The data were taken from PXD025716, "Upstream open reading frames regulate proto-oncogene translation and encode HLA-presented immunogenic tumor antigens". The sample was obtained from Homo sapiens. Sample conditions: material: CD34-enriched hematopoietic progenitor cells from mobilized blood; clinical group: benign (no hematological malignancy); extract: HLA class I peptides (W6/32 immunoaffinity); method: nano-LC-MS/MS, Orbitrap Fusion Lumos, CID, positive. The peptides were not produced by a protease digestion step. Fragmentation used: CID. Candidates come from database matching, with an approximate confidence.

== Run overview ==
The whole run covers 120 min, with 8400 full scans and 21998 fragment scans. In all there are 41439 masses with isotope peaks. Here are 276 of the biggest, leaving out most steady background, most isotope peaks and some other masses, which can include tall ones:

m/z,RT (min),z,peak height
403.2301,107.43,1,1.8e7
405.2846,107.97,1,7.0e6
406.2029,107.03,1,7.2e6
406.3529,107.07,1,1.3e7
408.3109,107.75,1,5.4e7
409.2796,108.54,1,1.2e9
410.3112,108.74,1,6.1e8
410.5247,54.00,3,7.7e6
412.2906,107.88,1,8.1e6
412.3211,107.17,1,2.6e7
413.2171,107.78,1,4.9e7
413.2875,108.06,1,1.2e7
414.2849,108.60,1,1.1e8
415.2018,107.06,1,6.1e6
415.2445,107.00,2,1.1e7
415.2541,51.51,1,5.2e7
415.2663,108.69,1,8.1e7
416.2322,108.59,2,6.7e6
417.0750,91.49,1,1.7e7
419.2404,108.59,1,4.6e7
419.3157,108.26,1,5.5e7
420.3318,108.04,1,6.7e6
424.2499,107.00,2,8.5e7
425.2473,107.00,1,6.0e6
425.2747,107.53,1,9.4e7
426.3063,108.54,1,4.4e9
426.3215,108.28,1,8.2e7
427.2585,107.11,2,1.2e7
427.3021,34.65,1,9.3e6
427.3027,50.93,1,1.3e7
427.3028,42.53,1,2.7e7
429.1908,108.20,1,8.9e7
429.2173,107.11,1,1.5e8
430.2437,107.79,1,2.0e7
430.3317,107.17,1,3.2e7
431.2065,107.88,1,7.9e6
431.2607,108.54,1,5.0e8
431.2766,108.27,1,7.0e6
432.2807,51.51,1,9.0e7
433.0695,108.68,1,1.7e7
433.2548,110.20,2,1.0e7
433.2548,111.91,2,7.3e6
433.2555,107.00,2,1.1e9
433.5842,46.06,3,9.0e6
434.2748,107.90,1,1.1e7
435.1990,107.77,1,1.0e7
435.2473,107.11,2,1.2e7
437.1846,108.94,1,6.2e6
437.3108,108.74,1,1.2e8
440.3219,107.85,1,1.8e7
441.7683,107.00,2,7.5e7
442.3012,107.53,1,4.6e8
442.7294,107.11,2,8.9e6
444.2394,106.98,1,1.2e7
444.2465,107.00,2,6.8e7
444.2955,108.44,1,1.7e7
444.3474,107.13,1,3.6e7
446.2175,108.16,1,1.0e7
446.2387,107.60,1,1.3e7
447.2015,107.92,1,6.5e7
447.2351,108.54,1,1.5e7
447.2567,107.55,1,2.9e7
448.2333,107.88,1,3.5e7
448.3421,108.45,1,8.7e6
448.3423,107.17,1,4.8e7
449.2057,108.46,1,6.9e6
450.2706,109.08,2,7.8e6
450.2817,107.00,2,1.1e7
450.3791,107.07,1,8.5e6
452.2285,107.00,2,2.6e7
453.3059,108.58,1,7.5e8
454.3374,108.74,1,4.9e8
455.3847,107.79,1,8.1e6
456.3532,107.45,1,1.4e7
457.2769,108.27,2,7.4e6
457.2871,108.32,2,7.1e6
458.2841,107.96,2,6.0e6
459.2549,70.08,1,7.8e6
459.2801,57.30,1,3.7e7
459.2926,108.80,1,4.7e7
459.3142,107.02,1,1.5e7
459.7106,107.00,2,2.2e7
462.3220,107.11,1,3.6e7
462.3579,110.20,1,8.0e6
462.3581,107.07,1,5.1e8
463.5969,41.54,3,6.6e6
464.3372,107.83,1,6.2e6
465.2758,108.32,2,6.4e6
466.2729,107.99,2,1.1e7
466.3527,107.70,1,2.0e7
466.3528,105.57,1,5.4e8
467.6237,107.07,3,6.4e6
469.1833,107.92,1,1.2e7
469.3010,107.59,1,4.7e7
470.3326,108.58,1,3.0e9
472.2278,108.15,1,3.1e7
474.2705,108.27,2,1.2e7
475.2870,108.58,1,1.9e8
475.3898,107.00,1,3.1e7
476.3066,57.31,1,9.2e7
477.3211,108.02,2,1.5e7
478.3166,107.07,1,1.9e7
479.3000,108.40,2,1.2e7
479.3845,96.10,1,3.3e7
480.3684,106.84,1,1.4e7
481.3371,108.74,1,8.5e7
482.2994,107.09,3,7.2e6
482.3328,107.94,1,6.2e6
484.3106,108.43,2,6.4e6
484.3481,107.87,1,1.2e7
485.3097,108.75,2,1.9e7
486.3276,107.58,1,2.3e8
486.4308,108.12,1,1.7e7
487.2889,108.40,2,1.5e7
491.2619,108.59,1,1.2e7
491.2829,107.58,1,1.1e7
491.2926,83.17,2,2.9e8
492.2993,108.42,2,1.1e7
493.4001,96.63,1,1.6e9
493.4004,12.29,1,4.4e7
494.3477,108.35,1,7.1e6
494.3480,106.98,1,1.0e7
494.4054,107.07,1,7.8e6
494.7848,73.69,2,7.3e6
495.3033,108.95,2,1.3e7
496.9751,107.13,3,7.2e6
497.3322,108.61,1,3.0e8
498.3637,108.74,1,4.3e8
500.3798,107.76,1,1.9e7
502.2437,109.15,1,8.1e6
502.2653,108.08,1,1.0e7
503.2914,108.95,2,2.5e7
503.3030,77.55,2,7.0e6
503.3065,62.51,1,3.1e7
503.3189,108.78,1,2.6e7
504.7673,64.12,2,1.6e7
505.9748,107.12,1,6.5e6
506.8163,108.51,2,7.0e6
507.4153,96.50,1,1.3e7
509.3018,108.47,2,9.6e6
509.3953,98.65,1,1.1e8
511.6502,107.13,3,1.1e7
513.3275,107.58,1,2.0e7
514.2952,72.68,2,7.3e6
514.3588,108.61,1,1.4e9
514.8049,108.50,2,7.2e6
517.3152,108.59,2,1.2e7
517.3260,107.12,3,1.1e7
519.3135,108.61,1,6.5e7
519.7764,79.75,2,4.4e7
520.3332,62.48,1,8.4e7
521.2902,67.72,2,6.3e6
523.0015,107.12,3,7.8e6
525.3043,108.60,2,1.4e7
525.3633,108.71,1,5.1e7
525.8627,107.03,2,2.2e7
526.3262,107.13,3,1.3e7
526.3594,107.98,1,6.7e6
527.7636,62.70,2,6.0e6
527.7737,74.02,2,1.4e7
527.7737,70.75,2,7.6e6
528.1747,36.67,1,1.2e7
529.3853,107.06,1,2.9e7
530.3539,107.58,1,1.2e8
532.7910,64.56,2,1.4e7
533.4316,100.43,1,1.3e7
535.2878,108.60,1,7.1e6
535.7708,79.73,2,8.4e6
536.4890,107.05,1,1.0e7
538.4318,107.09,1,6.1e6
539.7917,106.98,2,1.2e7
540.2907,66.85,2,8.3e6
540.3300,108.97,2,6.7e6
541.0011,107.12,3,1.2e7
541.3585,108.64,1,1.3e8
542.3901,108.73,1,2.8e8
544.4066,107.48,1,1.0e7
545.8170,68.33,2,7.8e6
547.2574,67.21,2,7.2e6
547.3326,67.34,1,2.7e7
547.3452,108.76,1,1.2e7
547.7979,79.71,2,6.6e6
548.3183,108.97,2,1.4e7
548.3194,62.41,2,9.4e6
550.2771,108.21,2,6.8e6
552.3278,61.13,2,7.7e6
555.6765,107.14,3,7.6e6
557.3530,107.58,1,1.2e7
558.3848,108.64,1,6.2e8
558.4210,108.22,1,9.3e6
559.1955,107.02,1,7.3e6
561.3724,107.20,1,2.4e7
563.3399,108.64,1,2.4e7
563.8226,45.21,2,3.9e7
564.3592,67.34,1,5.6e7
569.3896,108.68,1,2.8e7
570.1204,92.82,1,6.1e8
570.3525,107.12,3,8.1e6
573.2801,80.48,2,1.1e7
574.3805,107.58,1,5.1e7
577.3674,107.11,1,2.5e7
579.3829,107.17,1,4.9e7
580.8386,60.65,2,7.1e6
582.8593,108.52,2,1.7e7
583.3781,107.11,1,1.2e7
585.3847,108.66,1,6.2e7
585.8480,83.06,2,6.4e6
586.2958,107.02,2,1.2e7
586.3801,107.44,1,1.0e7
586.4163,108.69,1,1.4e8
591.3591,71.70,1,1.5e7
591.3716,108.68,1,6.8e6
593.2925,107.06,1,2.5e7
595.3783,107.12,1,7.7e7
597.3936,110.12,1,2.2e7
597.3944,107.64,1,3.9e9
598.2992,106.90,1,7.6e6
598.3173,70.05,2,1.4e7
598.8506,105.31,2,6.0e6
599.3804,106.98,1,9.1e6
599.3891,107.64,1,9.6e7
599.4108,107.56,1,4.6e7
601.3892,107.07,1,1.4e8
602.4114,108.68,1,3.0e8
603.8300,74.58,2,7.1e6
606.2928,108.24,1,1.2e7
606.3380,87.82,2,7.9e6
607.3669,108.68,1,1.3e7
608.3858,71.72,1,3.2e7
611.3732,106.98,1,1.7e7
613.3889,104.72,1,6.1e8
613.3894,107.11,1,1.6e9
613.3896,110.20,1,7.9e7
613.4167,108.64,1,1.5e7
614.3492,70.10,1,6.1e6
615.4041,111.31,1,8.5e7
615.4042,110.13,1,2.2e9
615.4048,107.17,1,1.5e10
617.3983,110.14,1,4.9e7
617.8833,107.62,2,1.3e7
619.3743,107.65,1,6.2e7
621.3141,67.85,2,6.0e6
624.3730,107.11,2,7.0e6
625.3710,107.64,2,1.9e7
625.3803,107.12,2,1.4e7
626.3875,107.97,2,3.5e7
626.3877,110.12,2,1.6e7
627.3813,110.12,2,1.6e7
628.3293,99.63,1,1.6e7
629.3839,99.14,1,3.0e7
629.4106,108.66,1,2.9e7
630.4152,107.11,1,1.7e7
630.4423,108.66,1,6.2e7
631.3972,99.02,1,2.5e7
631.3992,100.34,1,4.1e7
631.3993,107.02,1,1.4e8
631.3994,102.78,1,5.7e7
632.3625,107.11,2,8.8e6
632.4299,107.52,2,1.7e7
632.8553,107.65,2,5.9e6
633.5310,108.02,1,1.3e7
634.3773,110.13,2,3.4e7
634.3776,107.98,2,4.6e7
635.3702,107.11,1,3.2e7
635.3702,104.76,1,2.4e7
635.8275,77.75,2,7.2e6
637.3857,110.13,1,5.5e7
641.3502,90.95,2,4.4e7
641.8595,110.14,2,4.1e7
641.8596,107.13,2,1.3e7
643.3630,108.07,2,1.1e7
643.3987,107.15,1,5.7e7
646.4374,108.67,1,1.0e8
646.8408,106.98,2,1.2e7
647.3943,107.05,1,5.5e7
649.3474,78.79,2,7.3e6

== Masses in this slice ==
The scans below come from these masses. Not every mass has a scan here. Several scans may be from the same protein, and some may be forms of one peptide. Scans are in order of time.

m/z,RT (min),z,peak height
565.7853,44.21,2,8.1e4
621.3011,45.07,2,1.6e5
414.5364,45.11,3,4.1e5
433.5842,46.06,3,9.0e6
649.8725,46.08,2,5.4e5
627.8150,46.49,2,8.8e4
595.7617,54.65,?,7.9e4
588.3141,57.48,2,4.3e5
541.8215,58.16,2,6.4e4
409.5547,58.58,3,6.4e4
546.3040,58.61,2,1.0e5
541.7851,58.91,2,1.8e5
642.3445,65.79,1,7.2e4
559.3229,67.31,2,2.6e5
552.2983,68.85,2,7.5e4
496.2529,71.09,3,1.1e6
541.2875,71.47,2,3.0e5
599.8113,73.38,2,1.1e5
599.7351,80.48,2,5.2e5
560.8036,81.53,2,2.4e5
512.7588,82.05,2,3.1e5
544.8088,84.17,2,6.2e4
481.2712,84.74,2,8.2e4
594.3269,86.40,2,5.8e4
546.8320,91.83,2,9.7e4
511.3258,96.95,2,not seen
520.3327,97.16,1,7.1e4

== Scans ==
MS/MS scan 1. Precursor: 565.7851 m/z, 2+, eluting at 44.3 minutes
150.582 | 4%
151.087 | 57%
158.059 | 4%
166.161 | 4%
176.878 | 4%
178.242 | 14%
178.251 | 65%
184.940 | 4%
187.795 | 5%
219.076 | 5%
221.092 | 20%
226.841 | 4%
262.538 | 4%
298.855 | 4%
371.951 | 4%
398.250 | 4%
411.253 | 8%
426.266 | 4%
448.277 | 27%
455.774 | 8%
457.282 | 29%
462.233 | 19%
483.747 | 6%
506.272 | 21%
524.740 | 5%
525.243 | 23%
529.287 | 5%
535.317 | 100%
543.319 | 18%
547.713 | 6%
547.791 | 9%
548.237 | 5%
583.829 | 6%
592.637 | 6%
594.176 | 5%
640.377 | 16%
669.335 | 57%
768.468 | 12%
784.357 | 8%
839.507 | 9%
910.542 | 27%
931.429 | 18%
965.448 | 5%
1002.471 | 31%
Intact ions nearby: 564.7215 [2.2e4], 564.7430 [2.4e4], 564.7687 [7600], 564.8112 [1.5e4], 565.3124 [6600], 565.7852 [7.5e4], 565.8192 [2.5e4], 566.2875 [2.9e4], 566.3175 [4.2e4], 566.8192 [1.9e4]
Explained peaks: 506.272 (y(4)); 669.335 (y(5) +Y); 784.357 (y(6) +D); 931.429 (y(7) +F); 1002.471 (y(8) +A); 462.233 (b(4))
Peptide matches:
  KAFDYPSRF (confidence 0.99)

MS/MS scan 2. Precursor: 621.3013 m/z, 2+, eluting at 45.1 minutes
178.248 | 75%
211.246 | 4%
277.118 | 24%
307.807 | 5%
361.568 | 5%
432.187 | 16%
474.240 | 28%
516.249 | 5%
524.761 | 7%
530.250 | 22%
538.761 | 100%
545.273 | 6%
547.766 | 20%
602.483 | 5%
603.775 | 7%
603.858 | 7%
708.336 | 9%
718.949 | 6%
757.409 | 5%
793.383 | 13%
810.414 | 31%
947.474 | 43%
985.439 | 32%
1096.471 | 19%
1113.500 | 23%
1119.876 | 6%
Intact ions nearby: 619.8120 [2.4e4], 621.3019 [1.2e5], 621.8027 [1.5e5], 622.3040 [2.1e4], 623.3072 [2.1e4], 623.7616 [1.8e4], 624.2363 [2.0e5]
Explained peaks: 432.187 (y(3) +HEF); 545.273 (y(4) +L); 708.336 (y(5) +Y); 985.439 (y(7) +YN); 1113.500 (y(8) +Q); 810.414 (b(6)); 947.474 (b(7) +H); 474.240 (b(7)++); 538.761 (b(8)++ +E); 277.118 (y(2)-H2O); 1096.471 (y(8)-NH3); 793.383 (b(6)-NH3); 530.250 (b(8)-NH3++)
Peptide matches:
  KQYNYLHEF (confidence 0.99)

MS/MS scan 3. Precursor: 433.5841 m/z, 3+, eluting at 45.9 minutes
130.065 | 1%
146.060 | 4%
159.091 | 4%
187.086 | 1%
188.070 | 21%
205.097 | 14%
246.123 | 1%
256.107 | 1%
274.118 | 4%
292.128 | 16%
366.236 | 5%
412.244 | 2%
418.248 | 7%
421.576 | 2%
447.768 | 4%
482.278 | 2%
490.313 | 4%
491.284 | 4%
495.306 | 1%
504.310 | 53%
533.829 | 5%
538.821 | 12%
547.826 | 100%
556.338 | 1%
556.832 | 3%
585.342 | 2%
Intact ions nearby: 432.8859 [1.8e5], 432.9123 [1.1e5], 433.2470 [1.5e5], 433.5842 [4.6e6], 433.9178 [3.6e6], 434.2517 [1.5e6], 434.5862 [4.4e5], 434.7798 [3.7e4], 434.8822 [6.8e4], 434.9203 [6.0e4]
Explained peaks: 205.097 (y(1) +W); 292.128 (y(2) +S); 366.236 (b(6)++); 447.768 (b(7)++ +Y); 504.310 (b(8)++ +I); 547.826 (b(9)++ +S); 187.086 (y(1)-H2O); 274.118 (y(2)-H2O); 495.306 (b(8)-H2O++); 538.821 (b(9)-H2O++); 159.091 (imm(W))
Peptide matches:
  RVKPLHYISW (confidence 0.90)

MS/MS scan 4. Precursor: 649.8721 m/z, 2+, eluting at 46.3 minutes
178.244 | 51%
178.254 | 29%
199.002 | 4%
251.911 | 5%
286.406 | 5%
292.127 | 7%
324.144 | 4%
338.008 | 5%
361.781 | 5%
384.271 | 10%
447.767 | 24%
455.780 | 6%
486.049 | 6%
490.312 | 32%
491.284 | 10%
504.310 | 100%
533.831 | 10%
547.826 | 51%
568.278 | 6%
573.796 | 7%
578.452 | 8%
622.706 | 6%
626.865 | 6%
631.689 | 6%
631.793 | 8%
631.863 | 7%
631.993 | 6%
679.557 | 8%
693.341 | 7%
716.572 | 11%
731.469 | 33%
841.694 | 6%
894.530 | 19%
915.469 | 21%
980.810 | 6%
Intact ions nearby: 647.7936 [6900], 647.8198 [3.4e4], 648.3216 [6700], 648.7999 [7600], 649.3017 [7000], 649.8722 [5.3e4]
Same neutral mass as scan 3, at another charge and at about the same time. Shared peaks include that scan's b(7)++, b(8)++, b(9)++ and y(2).
Explained peaks: 292.127 (y(2) +SW); 568.278 (y(4) +YI); 915.469 (y(7) +PLH); 384.271 (b(3) +RVK); 731.469 (b(6) +PLH); 894.530 (b(7) +Y); 447.767 (b(7)++); 504.310 (b(8)++ +I); 547.826 (b(9)++ +S)
Peptide matches:
  RVKPLHYISW (confidence 0.99)

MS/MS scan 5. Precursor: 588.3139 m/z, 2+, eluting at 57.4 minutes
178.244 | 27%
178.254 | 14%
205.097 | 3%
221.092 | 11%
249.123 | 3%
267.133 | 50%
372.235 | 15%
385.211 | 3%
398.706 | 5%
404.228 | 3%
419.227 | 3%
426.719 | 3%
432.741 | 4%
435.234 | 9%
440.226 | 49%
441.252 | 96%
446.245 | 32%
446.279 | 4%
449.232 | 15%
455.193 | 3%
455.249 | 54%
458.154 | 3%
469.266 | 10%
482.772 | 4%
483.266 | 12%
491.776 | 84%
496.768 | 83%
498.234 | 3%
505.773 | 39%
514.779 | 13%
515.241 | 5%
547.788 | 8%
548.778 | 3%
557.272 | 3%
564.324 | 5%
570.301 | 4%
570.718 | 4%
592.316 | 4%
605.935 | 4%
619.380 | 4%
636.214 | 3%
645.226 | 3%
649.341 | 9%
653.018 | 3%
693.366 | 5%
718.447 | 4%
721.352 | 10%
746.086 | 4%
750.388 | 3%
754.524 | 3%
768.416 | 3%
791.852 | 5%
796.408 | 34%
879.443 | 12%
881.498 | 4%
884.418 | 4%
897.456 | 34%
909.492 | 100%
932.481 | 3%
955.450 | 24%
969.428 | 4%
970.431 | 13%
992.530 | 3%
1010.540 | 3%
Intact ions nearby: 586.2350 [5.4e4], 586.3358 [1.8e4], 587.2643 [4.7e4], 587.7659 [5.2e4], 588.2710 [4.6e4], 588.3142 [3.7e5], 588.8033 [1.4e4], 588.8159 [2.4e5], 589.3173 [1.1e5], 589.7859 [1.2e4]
Explained peaks: 267.133 (y(2) +TF); 932.481 (y(8)); 372.235 (b(3) +RSK); 592.316 (b(5) +GY); 649.341 (b(6) +G); 796.408 (b(7) +F); 398.706 (b(7)++); 909.492 (b(8) +I); 455.249 (b(8)++); 1010.540 (b(9) +T); 505.773 (b(9)++); 249.123 (y(2)-H2O); 446.245 (b(8)-H2O++); 992.530 (b(9)-H2O); 496.768 (b(9)-H2O++); 564.324 (a(5)); 768.416 (a(7)); 881.498 (a(8)); 205.097 (internal GF); 221.092 (internal GY); 419.227 (internal GFIT)
Peptide matches:
  RSKGYGFITF (confidence 0.99)

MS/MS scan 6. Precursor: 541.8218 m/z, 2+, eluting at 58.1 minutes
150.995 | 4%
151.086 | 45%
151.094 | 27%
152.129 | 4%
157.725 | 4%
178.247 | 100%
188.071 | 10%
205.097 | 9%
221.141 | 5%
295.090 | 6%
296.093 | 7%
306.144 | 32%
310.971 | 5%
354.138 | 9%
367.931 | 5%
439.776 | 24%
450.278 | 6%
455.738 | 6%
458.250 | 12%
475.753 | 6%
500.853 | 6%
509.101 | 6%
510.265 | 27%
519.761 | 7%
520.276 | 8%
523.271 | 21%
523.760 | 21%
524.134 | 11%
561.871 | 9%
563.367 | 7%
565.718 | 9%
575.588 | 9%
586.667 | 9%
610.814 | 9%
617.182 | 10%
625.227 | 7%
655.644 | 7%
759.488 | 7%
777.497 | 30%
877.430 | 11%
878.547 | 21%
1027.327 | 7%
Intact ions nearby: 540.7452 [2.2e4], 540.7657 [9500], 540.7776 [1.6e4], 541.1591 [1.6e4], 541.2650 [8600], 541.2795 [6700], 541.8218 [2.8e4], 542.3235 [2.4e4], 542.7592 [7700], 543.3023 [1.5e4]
Explained peaks: 205.097 (y(1) +W); 306.144 (y(2) +T); 520.276 (y(4) +TI); 450.278 (b(4)); 563.367 (b(5) +L); 777.497 (b(7) +TI); 878.547 (b(8) +T); 439.776 (b(8)++); 759.488 (b(7)-H2O)
Peptide matches:
  KIHALTITW (confidence 0.99)

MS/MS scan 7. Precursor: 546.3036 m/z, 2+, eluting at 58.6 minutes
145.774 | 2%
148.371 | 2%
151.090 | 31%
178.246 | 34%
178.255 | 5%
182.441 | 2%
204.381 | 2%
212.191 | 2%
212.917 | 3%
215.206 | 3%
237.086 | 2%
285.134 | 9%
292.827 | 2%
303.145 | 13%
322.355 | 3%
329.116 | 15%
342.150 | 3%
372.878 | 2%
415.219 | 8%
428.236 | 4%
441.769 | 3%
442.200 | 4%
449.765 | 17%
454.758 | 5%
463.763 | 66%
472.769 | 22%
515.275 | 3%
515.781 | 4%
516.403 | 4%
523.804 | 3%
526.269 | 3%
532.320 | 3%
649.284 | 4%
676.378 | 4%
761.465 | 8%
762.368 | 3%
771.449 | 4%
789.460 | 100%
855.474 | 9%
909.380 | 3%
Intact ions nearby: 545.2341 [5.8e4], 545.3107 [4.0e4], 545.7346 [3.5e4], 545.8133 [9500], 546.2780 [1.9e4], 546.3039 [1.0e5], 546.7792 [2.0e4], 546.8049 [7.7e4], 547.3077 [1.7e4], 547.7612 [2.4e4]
Explained peaks: 303.145 (y(2) +HF); 532.320 (b(4)); 676.378 (b(6) +GS); 789.460 (b(7) +L); 463.763 (b(8)++ +H); 285.134 (y(2)-H2O); 771.449 (b(7)-H2O); 454.758 (b(8)-H2O++); 761.465 (a(7))
Peptide matches:
  RLYVGSLHF (confidence 0.90)

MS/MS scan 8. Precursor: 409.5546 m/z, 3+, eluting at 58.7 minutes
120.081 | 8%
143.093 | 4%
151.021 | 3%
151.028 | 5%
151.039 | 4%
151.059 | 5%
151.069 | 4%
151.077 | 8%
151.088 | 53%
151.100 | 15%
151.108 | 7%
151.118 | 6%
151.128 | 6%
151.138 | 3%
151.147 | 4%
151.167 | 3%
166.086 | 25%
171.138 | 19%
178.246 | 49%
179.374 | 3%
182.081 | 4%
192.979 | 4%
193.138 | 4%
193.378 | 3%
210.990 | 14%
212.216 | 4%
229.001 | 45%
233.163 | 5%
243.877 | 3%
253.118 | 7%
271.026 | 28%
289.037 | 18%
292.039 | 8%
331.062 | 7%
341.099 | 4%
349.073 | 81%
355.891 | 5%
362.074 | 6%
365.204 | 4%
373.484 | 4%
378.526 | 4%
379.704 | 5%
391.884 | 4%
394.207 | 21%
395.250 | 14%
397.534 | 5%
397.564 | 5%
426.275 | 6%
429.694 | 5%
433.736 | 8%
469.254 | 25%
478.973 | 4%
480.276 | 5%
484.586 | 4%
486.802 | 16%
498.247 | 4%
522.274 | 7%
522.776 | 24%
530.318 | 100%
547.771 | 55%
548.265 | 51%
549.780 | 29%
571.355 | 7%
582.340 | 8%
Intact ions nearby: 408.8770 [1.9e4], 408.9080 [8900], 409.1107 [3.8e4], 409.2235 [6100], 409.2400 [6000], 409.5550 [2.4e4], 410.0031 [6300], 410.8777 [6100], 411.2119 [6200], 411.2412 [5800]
Explained peaks: 166.086 (y(1) +F); 469.254 (y(3) +FR); 582.340 (y(4) +L); 365.204 (y(5)++ +F); 433.736 (y(6)++ +H); 549.780 (y(8)++ +TM); 498.247 (b(4)); 379.704 (b(6)++ +FL); 522.776 (b(8)-NH3++); 120.081 (imm(F))
Peptide matches:
  KTMHFLFRF (confidence 0.99)

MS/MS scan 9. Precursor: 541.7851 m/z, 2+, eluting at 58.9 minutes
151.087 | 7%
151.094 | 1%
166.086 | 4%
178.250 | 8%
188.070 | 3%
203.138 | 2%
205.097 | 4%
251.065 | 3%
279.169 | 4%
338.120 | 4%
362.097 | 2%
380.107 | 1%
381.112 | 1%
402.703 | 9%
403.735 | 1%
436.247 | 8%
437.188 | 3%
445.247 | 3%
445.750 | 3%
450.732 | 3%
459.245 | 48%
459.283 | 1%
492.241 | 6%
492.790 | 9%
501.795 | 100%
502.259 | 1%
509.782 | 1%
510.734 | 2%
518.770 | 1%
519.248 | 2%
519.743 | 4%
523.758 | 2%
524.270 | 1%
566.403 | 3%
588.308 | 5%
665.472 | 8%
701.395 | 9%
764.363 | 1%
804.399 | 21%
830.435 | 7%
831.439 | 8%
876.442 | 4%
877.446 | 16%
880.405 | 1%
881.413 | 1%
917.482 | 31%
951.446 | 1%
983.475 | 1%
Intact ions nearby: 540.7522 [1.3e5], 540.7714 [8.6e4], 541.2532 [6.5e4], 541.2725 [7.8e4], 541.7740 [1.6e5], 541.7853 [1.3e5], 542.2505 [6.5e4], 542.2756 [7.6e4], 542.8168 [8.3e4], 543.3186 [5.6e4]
Explained peaks: 166.086 (y(1) +F); 279.169 (y(2) +L); 804.399 (b(7)); 402.703 (b(7)++); 917.482 (b(8) +L); 459.245 (b(8)++); 450.732 (b(8)-NH3++)
Peptide matches:
  RAVEYNALF (confidence 0.60)

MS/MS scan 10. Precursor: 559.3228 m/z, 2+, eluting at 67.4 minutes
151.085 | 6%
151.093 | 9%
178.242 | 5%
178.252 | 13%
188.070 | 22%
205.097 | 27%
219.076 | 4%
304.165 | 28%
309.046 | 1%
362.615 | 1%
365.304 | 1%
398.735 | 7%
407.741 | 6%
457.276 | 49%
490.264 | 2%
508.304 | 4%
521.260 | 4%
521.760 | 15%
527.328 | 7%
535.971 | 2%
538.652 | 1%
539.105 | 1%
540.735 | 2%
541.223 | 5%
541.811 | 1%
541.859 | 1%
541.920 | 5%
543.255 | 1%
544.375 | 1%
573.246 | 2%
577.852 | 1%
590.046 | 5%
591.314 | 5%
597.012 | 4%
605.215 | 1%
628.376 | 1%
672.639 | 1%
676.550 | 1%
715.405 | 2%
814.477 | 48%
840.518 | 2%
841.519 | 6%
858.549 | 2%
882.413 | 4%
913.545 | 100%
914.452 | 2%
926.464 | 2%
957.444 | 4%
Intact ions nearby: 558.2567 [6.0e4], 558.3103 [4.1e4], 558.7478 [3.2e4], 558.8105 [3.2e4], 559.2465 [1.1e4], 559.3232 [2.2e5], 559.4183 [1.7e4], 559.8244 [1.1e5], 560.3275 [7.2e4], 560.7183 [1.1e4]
Explained peaks: 205.097 (y(1) +W); 304.165 (y(2) +V); 490.264 (y(4) +SV); 591.314 (y(5) +T); 527.328 (b(5)); 628.376 (b(6) +T); 715.405 (b(7) +S); 814.477 (b(8) +V); 407.741 (b(8)++); 913.545 (b(9) +V); 457.276 (b(9)++); 398.735 (b(8)-H2O++)
Peptide matches:
  RASLVTSVVW (confidence 0.99)

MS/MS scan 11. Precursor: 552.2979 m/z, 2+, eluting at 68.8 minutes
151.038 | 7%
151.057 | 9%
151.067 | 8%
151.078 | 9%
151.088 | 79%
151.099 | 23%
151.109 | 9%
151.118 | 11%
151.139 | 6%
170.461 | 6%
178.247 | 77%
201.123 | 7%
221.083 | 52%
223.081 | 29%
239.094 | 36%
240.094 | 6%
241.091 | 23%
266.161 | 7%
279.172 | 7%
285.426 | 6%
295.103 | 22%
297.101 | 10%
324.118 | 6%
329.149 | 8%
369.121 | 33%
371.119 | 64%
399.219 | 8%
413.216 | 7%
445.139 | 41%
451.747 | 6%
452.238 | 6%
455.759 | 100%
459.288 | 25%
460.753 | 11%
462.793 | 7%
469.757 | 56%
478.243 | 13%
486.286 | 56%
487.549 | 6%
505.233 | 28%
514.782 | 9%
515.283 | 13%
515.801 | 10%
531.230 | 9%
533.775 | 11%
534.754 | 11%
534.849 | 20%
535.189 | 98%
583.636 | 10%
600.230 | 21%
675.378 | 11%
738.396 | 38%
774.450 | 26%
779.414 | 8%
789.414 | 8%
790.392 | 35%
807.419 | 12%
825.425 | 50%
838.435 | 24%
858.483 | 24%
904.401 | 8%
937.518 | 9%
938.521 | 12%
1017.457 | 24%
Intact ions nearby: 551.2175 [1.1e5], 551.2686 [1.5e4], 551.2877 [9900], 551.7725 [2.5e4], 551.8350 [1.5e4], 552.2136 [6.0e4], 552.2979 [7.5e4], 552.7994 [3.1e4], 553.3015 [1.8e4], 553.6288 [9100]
Explained peaks: 279.172 (y(2) +LF); 838.435 (y(7)); 266.161 (b(2) +HK); 478.243 (b(4) +PD); 738.396 (b(6) +FI); 825.425 (b(7) +S); 413.216 (b(7)++); 938.521 (b(8) +L); 469.757 (b(8)++); 807.419 (b(7)-H2O); 460.753 (b(8)-H2O++)
Peptide matches:
  HKPDFISLF (confidence 0.99)

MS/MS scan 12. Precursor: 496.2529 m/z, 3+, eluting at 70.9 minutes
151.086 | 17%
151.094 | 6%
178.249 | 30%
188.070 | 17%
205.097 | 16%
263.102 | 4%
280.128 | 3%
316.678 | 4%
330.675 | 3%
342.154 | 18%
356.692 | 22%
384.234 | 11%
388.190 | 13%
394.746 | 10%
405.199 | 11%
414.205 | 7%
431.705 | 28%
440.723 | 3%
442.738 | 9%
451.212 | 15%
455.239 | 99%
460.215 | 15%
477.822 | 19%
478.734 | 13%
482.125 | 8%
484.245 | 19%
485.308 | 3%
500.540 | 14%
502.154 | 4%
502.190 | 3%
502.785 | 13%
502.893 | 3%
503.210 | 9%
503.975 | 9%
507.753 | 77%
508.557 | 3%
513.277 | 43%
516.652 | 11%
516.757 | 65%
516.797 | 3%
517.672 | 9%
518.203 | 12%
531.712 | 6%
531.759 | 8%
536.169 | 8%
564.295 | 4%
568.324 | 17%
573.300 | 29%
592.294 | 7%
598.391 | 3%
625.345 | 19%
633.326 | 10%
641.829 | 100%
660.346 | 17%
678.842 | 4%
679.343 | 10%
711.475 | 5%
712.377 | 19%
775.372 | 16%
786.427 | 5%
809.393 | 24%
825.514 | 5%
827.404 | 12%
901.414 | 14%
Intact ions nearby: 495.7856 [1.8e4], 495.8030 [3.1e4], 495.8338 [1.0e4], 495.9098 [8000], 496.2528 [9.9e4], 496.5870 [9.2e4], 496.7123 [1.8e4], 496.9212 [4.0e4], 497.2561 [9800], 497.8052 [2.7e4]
Explained peaks: 205.097 (y(1) +W); 342.154 (y(2) +H); 455.239 (y(3) +L); 568.324 (y(4) +L); 625.345 (y(5) +G); 712.377 (y(6) +S); 356.692 (y(6)++); 827.404 (y(7) +D); 414.205 (y(7)++); 384.234 (b(3) +RVQ); 513.277 (b(4) +E); 660.346 (b(5) +F); 330.675 (b(5)++); 775.372 (b(6) +D); 388.190 (b(6)++); 431.705 (b(7)++ +S); 460.215 (b(8)++ +G); 516.757 (b(9)++ +L); 573.300 (b(10)++ +L); 641.829 (b(11)++ +H); 809.393 (y(7)-H2O); 405.199 (y(7)-H2O++); 478.734 (y(8)-H2O++); 901.414 (b(8)-H2O); 451.212 (b(8)-H2O++); 507.753 (b(9)-H2O++); 564.295 (b(10)-H2O++); 263.102 (internal FD)
Peptide matches:
  RVQEFDSGLLHW (confidence 0.99)

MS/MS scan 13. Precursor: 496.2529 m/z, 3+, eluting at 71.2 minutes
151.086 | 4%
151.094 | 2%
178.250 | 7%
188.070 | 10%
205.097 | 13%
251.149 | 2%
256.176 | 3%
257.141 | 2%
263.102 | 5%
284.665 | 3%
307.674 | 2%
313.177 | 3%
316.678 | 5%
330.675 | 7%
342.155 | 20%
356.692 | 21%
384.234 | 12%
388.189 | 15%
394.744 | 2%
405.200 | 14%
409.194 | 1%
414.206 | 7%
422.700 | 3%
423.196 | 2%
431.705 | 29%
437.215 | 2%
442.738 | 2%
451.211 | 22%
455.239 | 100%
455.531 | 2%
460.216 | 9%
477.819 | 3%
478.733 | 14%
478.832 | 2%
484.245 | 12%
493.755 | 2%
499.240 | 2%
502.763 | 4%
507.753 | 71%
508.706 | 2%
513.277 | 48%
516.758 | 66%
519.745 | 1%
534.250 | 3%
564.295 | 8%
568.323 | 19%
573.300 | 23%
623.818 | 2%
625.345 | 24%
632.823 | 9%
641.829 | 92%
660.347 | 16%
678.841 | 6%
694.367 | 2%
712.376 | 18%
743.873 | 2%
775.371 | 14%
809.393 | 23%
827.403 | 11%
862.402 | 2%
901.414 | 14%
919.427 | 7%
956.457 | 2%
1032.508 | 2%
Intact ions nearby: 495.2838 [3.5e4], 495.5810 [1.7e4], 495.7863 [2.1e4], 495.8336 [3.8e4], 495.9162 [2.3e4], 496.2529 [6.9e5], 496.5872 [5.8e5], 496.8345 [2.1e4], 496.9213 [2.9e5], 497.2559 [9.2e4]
Same precursor as scan 12 and at about the same time. Shared peaks include that scan's y(2), y(3), y(4), y(5), y(6), y(6)++, y(7) and y(7)++.
Explained peaks: 205.097 (y(1) +W); 342.155 (y(2) +H); 455.239 (y(3) +L); 568.323 (y(4) +L); 284.665 (y(4)++); 625.345 (y(5) +G); 313.177 (y(5)++); 712.376 (y(6) +S); 356.692 (y(6)++); 827.403 (y(7) +D); 414.206 (y(7)++); 256.176 (b(2) +RV); 384.234 (b(3) +Q); 513.277 (b(4) +E); 257.141 (b(4)++); 660.347 (b(5) +F); 330.675 (b(5)++); 775.371 (b(6) +D); 388.189 (b(6)++); 862.402 (b(7) +S); 431.705 (b(7)++); 919.427 (b(8) +G); 460.216 (b(8)++); 1032.508 (b(9) +L); 516.758 (b(9)++); 573.300 (b(10)++ +L); 641.829 (b(11)++ +H); 694.367 (y(6)-H2O); 809.393 (y(7)-H2O); 405.200 (y(7)-H2O++); 956.457 (y(8)-H2O); 478.733 (y(8)-H2O++); 422.700 (b(7)-H2O++); 423.196 (b(7)-NH3++); 901.414 (b(8)-H2O); 451.211 (b(8)-H2O++); 507.753 (b(9)-H2O++); 564.295 (b(10)-H2O++); 632.823 (b(11)-H2O++); 743.873 (prec++); 251.149 (internal LH); 263.102 (internal FD)
Peptide matches:
  RVQEFDSGLLHW (confidence 0.99)

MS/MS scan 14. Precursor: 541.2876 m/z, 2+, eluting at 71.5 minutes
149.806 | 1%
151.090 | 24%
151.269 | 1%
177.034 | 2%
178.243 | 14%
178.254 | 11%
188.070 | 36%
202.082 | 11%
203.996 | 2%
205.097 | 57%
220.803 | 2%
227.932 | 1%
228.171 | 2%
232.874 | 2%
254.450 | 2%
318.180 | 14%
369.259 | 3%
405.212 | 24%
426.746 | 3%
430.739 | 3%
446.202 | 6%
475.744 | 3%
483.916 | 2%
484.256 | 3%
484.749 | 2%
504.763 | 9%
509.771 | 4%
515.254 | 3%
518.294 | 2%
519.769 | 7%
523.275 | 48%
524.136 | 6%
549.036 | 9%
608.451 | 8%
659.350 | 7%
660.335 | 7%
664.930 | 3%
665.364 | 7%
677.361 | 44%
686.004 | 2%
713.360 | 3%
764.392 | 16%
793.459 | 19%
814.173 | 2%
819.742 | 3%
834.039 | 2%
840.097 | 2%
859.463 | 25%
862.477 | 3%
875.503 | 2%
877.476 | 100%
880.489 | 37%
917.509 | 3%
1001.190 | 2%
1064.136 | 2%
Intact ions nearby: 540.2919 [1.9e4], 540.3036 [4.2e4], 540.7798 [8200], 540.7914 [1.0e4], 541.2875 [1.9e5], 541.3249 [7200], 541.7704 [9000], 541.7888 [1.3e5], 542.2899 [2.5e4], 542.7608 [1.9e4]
Explained peaks: 205.097 (y(1) +W); 318.180 (y(2) +L); 405.212 (y(3) +S); 518.294 (y(4) +I); 665.364 (y(5) +F); 793.459 (y(6) +K); 880.489 (y(7) +S); 202.082 (b(2) +NS); 677.361 (b(6)); 764.392 (b(7) +S); 877.476 (b(8) +L); 862.477 (y(7)-H2O); 659.350 (b(6)-H2O); 660.335 (b(6)-NH3); 859.463 (b(8)-H2O)
Peptide matches:
  NSSKFISLW (confidence 0.99)

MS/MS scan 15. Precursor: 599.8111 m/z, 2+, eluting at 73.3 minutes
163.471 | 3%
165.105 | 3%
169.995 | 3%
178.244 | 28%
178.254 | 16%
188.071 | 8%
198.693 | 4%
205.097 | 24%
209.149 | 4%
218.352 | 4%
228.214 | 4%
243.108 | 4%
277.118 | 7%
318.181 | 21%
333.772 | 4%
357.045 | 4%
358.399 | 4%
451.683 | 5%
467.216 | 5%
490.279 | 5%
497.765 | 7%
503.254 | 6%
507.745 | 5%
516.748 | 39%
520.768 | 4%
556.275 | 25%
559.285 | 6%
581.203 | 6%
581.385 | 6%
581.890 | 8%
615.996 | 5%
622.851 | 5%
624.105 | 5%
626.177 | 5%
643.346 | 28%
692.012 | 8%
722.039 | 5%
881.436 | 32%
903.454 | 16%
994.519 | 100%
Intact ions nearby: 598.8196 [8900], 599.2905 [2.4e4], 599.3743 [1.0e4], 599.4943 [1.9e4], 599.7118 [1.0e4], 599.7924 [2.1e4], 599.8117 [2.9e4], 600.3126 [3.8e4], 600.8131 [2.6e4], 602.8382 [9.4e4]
Explained peaks: 205.097 (y(1) +W); 318.181 (y(2) +L); 643.346 (y(5) +PEV); 556.275 (b(4)); 881.436 (b(7) +PEV); 994.519 (b(8) +L); 497.765 (b(8)++)
Peptide matches:
  KTYYPEVLW (confidence 0.90)

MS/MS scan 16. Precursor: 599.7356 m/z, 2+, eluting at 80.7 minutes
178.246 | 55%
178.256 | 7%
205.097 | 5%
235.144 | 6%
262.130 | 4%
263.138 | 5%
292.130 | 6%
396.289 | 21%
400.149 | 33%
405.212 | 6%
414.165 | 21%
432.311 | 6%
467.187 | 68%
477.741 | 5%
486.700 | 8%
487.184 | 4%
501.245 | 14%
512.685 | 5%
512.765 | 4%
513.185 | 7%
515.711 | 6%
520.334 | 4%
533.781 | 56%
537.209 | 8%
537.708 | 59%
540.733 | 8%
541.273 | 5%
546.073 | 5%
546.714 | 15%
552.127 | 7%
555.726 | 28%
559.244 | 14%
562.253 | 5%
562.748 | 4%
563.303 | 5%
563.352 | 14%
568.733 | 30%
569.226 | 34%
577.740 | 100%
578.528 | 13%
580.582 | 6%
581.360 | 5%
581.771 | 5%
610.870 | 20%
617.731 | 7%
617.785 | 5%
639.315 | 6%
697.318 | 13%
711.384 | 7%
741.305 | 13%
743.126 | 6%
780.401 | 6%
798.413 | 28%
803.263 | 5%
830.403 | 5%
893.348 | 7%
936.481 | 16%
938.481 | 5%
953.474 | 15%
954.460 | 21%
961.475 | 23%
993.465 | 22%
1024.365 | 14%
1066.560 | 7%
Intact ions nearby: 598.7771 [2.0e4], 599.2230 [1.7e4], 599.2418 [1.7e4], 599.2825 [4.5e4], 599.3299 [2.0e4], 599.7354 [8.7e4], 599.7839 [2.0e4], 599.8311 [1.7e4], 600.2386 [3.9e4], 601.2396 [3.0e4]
Explained peaks: no assignments
Peptide matches: not identified

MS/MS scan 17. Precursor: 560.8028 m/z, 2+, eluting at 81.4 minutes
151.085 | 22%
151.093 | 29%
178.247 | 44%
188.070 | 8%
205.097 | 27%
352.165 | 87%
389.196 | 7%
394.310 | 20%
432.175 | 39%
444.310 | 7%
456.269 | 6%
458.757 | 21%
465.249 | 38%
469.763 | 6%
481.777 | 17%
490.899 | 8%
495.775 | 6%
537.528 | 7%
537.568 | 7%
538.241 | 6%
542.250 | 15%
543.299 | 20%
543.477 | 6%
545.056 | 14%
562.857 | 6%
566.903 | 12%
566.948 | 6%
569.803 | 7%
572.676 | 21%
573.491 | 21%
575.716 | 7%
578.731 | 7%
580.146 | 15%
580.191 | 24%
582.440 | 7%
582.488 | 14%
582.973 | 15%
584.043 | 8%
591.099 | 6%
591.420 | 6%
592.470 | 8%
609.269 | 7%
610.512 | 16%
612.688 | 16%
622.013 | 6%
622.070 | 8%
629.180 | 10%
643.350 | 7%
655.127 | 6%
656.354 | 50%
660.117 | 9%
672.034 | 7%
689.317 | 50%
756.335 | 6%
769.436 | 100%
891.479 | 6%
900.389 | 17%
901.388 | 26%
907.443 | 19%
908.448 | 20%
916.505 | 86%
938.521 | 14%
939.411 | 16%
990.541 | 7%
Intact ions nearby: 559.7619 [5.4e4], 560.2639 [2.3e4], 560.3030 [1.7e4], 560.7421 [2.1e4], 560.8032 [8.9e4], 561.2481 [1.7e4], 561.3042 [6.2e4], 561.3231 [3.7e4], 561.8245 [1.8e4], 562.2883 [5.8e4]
Explained peaks: 205.097 (y(1) +W); 352.165 (y(2) +F); 465.249 (y(3) +I); 389.196 (b(3) +RTM); 656.354 (b(6) +PAV); 769.436 (b(7) +I); 916.505 (b(8) +F); 458.757 (b(8)++)
Peptide matches:
  RTMPAVIFW (confidence 0.98)

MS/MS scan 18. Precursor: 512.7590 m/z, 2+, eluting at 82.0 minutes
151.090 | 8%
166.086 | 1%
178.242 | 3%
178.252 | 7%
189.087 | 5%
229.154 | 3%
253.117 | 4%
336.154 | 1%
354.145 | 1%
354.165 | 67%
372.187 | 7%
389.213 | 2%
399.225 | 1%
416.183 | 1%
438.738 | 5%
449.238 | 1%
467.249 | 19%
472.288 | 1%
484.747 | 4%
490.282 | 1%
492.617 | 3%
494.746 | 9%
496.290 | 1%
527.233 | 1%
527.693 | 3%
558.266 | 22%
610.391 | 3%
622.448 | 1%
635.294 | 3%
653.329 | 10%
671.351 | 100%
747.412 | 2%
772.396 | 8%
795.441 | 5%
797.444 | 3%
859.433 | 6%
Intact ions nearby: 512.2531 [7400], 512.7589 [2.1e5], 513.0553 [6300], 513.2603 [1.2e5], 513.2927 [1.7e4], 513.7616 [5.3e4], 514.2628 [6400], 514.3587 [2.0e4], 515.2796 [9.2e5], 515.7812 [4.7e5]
Explained peaks: 166.086 (y(1) +F); 253.117 (y(2) +S); 354.165 (y(3) +T); 467.249 (y(4) +I); 653.329 (y(5) +W); 372.187 (b(4)); 558.266 (b(5) +W); 671.351 (b(6) +I); 772.396 (b(7) +T); 859.433 (b(8) +S); 336.154 (y(3)-H2O); 449.238 (y(4)-H2O); 189.087 (internal TS)
Peptide matches:
  ATAQWITSF (confidence 0.99)

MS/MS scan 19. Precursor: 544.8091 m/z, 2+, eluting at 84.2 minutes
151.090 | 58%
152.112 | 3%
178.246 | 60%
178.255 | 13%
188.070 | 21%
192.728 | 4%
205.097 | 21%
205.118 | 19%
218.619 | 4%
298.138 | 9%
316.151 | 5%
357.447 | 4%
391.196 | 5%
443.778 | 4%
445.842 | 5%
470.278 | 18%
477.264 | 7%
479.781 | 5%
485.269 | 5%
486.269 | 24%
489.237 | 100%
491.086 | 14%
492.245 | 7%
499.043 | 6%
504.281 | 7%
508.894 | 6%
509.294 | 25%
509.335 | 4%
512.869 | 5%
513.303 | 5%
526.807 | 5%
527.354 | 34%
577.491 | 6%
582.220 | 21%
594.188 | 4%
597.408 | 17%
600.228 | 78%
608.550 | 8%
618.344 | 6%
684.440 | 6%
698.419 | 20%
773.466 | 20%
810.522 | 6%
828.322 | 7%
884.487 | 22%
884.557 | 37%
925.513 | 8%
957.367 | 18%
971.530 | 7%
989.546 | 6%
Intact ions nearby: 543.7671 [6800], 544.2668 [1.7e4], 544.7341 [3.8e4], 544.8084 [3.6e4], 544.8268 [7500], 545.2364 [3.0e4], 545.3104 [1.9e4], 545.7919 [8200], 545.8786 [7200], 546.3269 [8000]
Explained peaks: 205.118 (y(2) +SV); 391.196 (y(3) +W); 504.281 (y(4) +I); 773.466 (y(6) +IR); 443.778 (y(7)++ +I); 316.151 (b(3) +DSI); 698.419 (b(6) +IRI); 971.530 (b(8) +WS); 486.269 (b(8)++); 298.138 (b(3)-H2O); 477.264 (b(8)-H2O++)
Peptide matches:
  DSIIRIWSV (confidence 0.99)

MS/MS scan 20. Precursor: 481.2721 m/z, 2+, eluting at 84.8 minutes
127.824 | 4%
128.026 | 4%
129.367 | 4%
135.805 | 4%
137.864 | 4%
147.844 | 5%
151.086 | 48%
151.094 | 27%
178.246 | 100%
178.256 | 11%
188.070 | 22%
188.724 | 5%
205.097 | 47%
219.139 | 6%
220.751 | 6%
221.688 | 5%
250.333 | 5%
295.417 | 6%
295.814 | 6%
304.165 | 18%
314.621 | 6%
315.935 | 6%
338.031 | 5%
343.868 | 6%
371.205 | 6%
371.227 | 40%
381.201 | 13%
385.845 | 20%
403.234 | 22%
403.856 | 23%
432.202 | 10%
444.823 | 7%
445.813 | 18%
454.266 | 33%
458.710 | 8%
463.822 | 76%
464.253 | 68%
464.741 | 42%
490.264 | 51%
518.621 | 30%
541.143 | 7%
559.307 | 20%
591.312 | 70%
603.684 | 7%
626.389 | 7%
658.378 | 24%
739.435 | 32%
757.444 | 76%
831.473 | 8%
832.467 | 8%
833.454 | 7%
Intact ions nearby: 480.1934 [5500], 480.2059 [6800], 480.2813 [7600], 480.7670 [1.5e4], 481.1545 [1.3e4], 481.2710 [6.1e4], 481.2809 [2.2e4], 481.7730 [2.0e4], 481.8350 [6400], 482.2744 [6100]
Relative to scan 10, the neutral mass is about 156.10 Da lighter. Recurring here: that scan's y(1), y(2), y(4) and y(5). Shifted by that mass: scan 10's b(5) to 371.227 (b(4) here), b(7) to 559.307 (b(6) here), b(8) to 658.378 (b(7) here), b(9) to 757.444 (b(8) here).
Explained peaks: 205.097 (y(1) +W); 304.165 (y(2) +V); 403.234 (y(3) +V); 490.264 (y(4) +S); 591.312 (y(5) +T); 371.227 (b(4)); 559.307 (b(6) +TS); 658.378 (b(7) +V); 757.444 (b(8) +V); 454.266 (b(5)-H2O); 739.435 (b(8)-H2O)
Peptide matches:
  ASLVTSVVW (confidence 0.99)

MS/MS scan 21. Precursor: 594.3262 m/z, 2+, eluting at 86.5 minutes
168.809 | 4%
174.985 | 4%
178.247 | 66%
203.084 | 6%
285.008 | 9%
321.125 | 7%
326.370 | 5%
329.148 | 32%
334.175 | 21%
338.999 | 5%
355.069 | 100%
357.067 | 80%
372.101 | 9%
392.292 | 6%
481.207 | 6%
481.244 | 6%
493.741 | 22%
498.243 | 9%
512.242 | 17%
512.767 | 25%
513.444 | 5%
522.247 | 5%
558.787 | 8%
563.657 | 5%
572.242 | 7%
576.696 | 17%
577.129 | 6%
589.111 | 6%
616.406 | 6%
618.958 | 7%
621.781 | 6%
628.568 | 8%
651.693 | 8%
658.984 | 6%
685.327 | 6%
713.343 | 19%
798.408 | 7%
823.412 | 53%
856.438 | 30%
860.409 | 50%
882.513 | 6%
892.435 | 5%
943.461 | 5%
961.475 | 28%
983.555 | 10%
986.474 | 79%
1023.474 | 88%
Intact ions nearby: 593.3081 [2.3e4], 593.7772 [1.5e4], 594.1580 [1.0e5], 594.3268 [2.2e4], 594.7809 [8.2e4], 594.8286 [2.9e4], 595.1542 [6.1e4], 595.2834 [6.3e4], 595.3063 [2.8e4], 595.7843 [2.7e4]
Explained peaks: 572.242 (y(4)); 685.327 (y(5) +L); 798.408 (y(6) +L); 961.475 (y(7) +Y); 481.244 (y(7)++); 616.406 (b(5)); 882.513 (b(7) +EH); 983.555 (b(8) +T); 943.461 (y(7)-H2O)
Peptide matches:
  LLYLLEHTW (confidence 0.90)

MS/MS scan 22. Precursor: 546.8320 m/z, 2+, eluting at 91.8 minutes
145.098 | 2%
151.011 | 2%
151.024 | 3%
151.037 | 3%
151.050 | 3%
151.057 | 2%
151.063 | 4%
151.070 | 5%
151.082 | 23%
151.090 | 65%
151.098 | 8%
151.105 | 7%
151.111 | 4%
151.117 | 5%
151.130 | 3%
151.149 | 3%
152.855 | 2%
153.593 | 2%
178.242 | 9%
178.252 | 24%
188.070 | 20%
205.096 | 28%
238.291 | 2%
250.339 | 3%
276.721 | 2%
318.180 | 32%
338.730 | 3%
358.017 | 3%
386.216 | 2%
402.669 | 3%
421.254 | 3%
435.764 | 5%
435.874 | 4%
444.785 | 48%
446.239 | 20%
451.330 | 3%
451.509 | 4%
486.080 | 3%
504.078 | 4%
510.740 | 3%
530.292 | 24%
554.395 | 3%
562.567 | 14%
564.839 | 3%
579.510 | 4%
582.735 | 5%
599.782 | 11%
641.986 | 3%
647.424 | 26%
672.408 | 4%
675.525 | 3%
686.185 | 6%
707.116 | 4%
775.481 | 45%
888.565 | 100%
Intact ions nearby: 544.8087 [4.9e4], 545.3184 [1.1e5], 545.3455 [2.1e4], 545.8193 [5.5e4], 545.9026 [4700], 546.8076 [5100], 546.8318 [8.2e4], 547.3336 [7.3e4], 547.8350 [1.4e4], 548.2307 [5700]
Explained peaks: 205.096 (y(1) +W); 318.180 (y(2) +L); 446.239 (y(3) +Q); 672.408 (y(5) +LL); 421.254 (b(4)); 647.424 (b(6) +LL); 775.481 (b(7) +Q); 888.565 (b(8) +L); 444.785 (b(8)++)
Peptide matches:
  HAVILLQLW (confidence 0.99)

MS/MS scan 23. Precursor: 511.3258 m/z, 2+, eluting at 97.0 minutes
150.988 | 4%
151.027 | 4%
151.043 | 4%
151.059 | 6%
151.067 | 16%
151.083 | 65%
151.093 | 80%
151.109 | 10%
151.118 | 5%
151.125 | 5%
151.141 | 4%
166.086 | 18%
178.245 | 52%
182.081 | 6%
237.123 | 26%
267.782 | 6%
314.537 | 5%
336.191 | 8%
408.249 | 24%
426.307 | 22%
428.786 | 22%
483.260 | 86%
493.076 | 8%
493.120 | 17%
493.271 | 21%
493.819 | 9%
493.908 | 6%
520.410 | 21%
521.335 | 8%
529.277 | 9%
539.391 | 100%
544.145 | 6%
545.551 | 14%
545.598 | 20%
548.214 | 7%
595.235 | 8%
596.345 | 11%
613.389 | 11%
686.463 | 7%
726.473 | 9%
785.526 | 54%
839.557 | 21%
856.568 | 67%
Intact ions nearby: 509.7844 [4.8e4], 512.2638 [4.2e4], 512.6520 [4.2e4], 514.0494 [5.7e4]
Explained peaks: 166.086 (y(1) +F); 237.123 (y(2) +A); 336.191 (y(3) +V); 483.260 (y(4) +F); 596.345 (y(5) +L); 426.307 (b(4)); 539.391 (b(5) +L); 686.463 (b(6) +F); 785.526 (b(7) +V); 856.568 (b(8) +A); 428.786 (b(8)++)
Peptide matches:
  KIALLFVAF (confidence 0.99)

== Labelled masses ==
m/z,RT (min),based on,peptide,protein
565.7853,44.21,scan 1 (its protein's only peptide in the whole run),KAFDYPSRF,ZNF136 (rests on one peptide)
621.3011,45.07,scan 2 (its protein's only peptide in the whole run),KQYNYLHEF,CDKN3 (rests on one peptide)
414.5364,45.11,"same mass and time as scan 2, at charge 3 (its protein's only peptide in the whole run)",KQYNYLHEF,CDKN3 (rests on one peptide)
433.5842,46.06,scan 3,RVKPLHYISW,NRDC
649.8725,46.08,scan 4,RVKPLHYISW,NRDC
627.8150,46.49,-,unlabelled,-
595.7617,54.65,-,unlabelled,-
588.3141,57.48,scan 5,RSKGYGFITF,RBM39 (or a close relative)
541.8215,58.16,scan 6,KIHALTITW,NRDC
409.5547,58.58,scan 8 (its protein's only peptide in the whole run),KTMHFLFRF,FKBP7 (rests on one peptide)
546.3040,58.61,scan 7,RLYVGSLHF,RBM39 (or a close relative)
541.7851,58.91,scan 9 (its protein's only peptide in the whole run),RAVEYNALF (uncertain),"AP1G1, if the peptide is right (rests on one peptide)"
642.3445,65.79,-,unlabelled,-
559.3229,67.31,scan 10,RASLVTSVVW,AP5Z1
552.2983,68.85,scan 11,HKPDFISLF,NUP205
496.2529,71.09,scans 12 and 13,RVQEFDSGLLHW,ARID1A
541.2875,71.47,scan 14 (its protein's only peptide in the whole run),NSSKFISLW,FAM193A (rests on one peptide)
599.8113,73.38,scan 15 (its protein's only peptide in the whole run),KTYYPEVLW,ZNF516 (rests on one peptide)
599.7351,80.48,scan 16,unlabelled,-
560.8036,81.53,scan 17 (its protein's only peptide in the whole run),RTMPAVIFW,SFXN2 (rests on one peptide)
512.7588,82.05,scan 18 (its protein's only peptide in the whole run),ATAQWITSF,MTARC1 (rests on one peptide)
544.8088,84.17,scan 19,DSIIRIWSV,WDR48
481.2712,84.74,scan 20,ASLVTSVVW,AP5Z1
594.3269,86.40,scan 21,LLYLLEHTW,POLA1
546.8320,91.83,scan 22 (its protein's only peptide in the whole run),HAVILLQLW,ALG3 (rests on one peptide)
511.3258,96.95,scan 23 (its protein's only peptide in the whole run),KIALLFVAF,SLC35F2 (rests on one peptide)
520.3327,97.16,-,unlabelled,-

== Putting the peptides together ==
- Scans 3, 4 and 6: 2 peptides of Nardilysin (NRDC, O43847). These scans cover residues 436-444 and 454-463 of its 1151 residues.
- Scans 5 and 7: 2 peptides of RNA-binding protein 39 (RBM39, Q14498). These scans cover residues 251-259 and 289-298 of its 530 residues. Each could also come from a close relative.
- Scans 10 and 20: 2 peptides of AP-5 complex subunit zeta-1 (AP5Z1, O43299). These scans cover residues 639-648 of its 807 residues.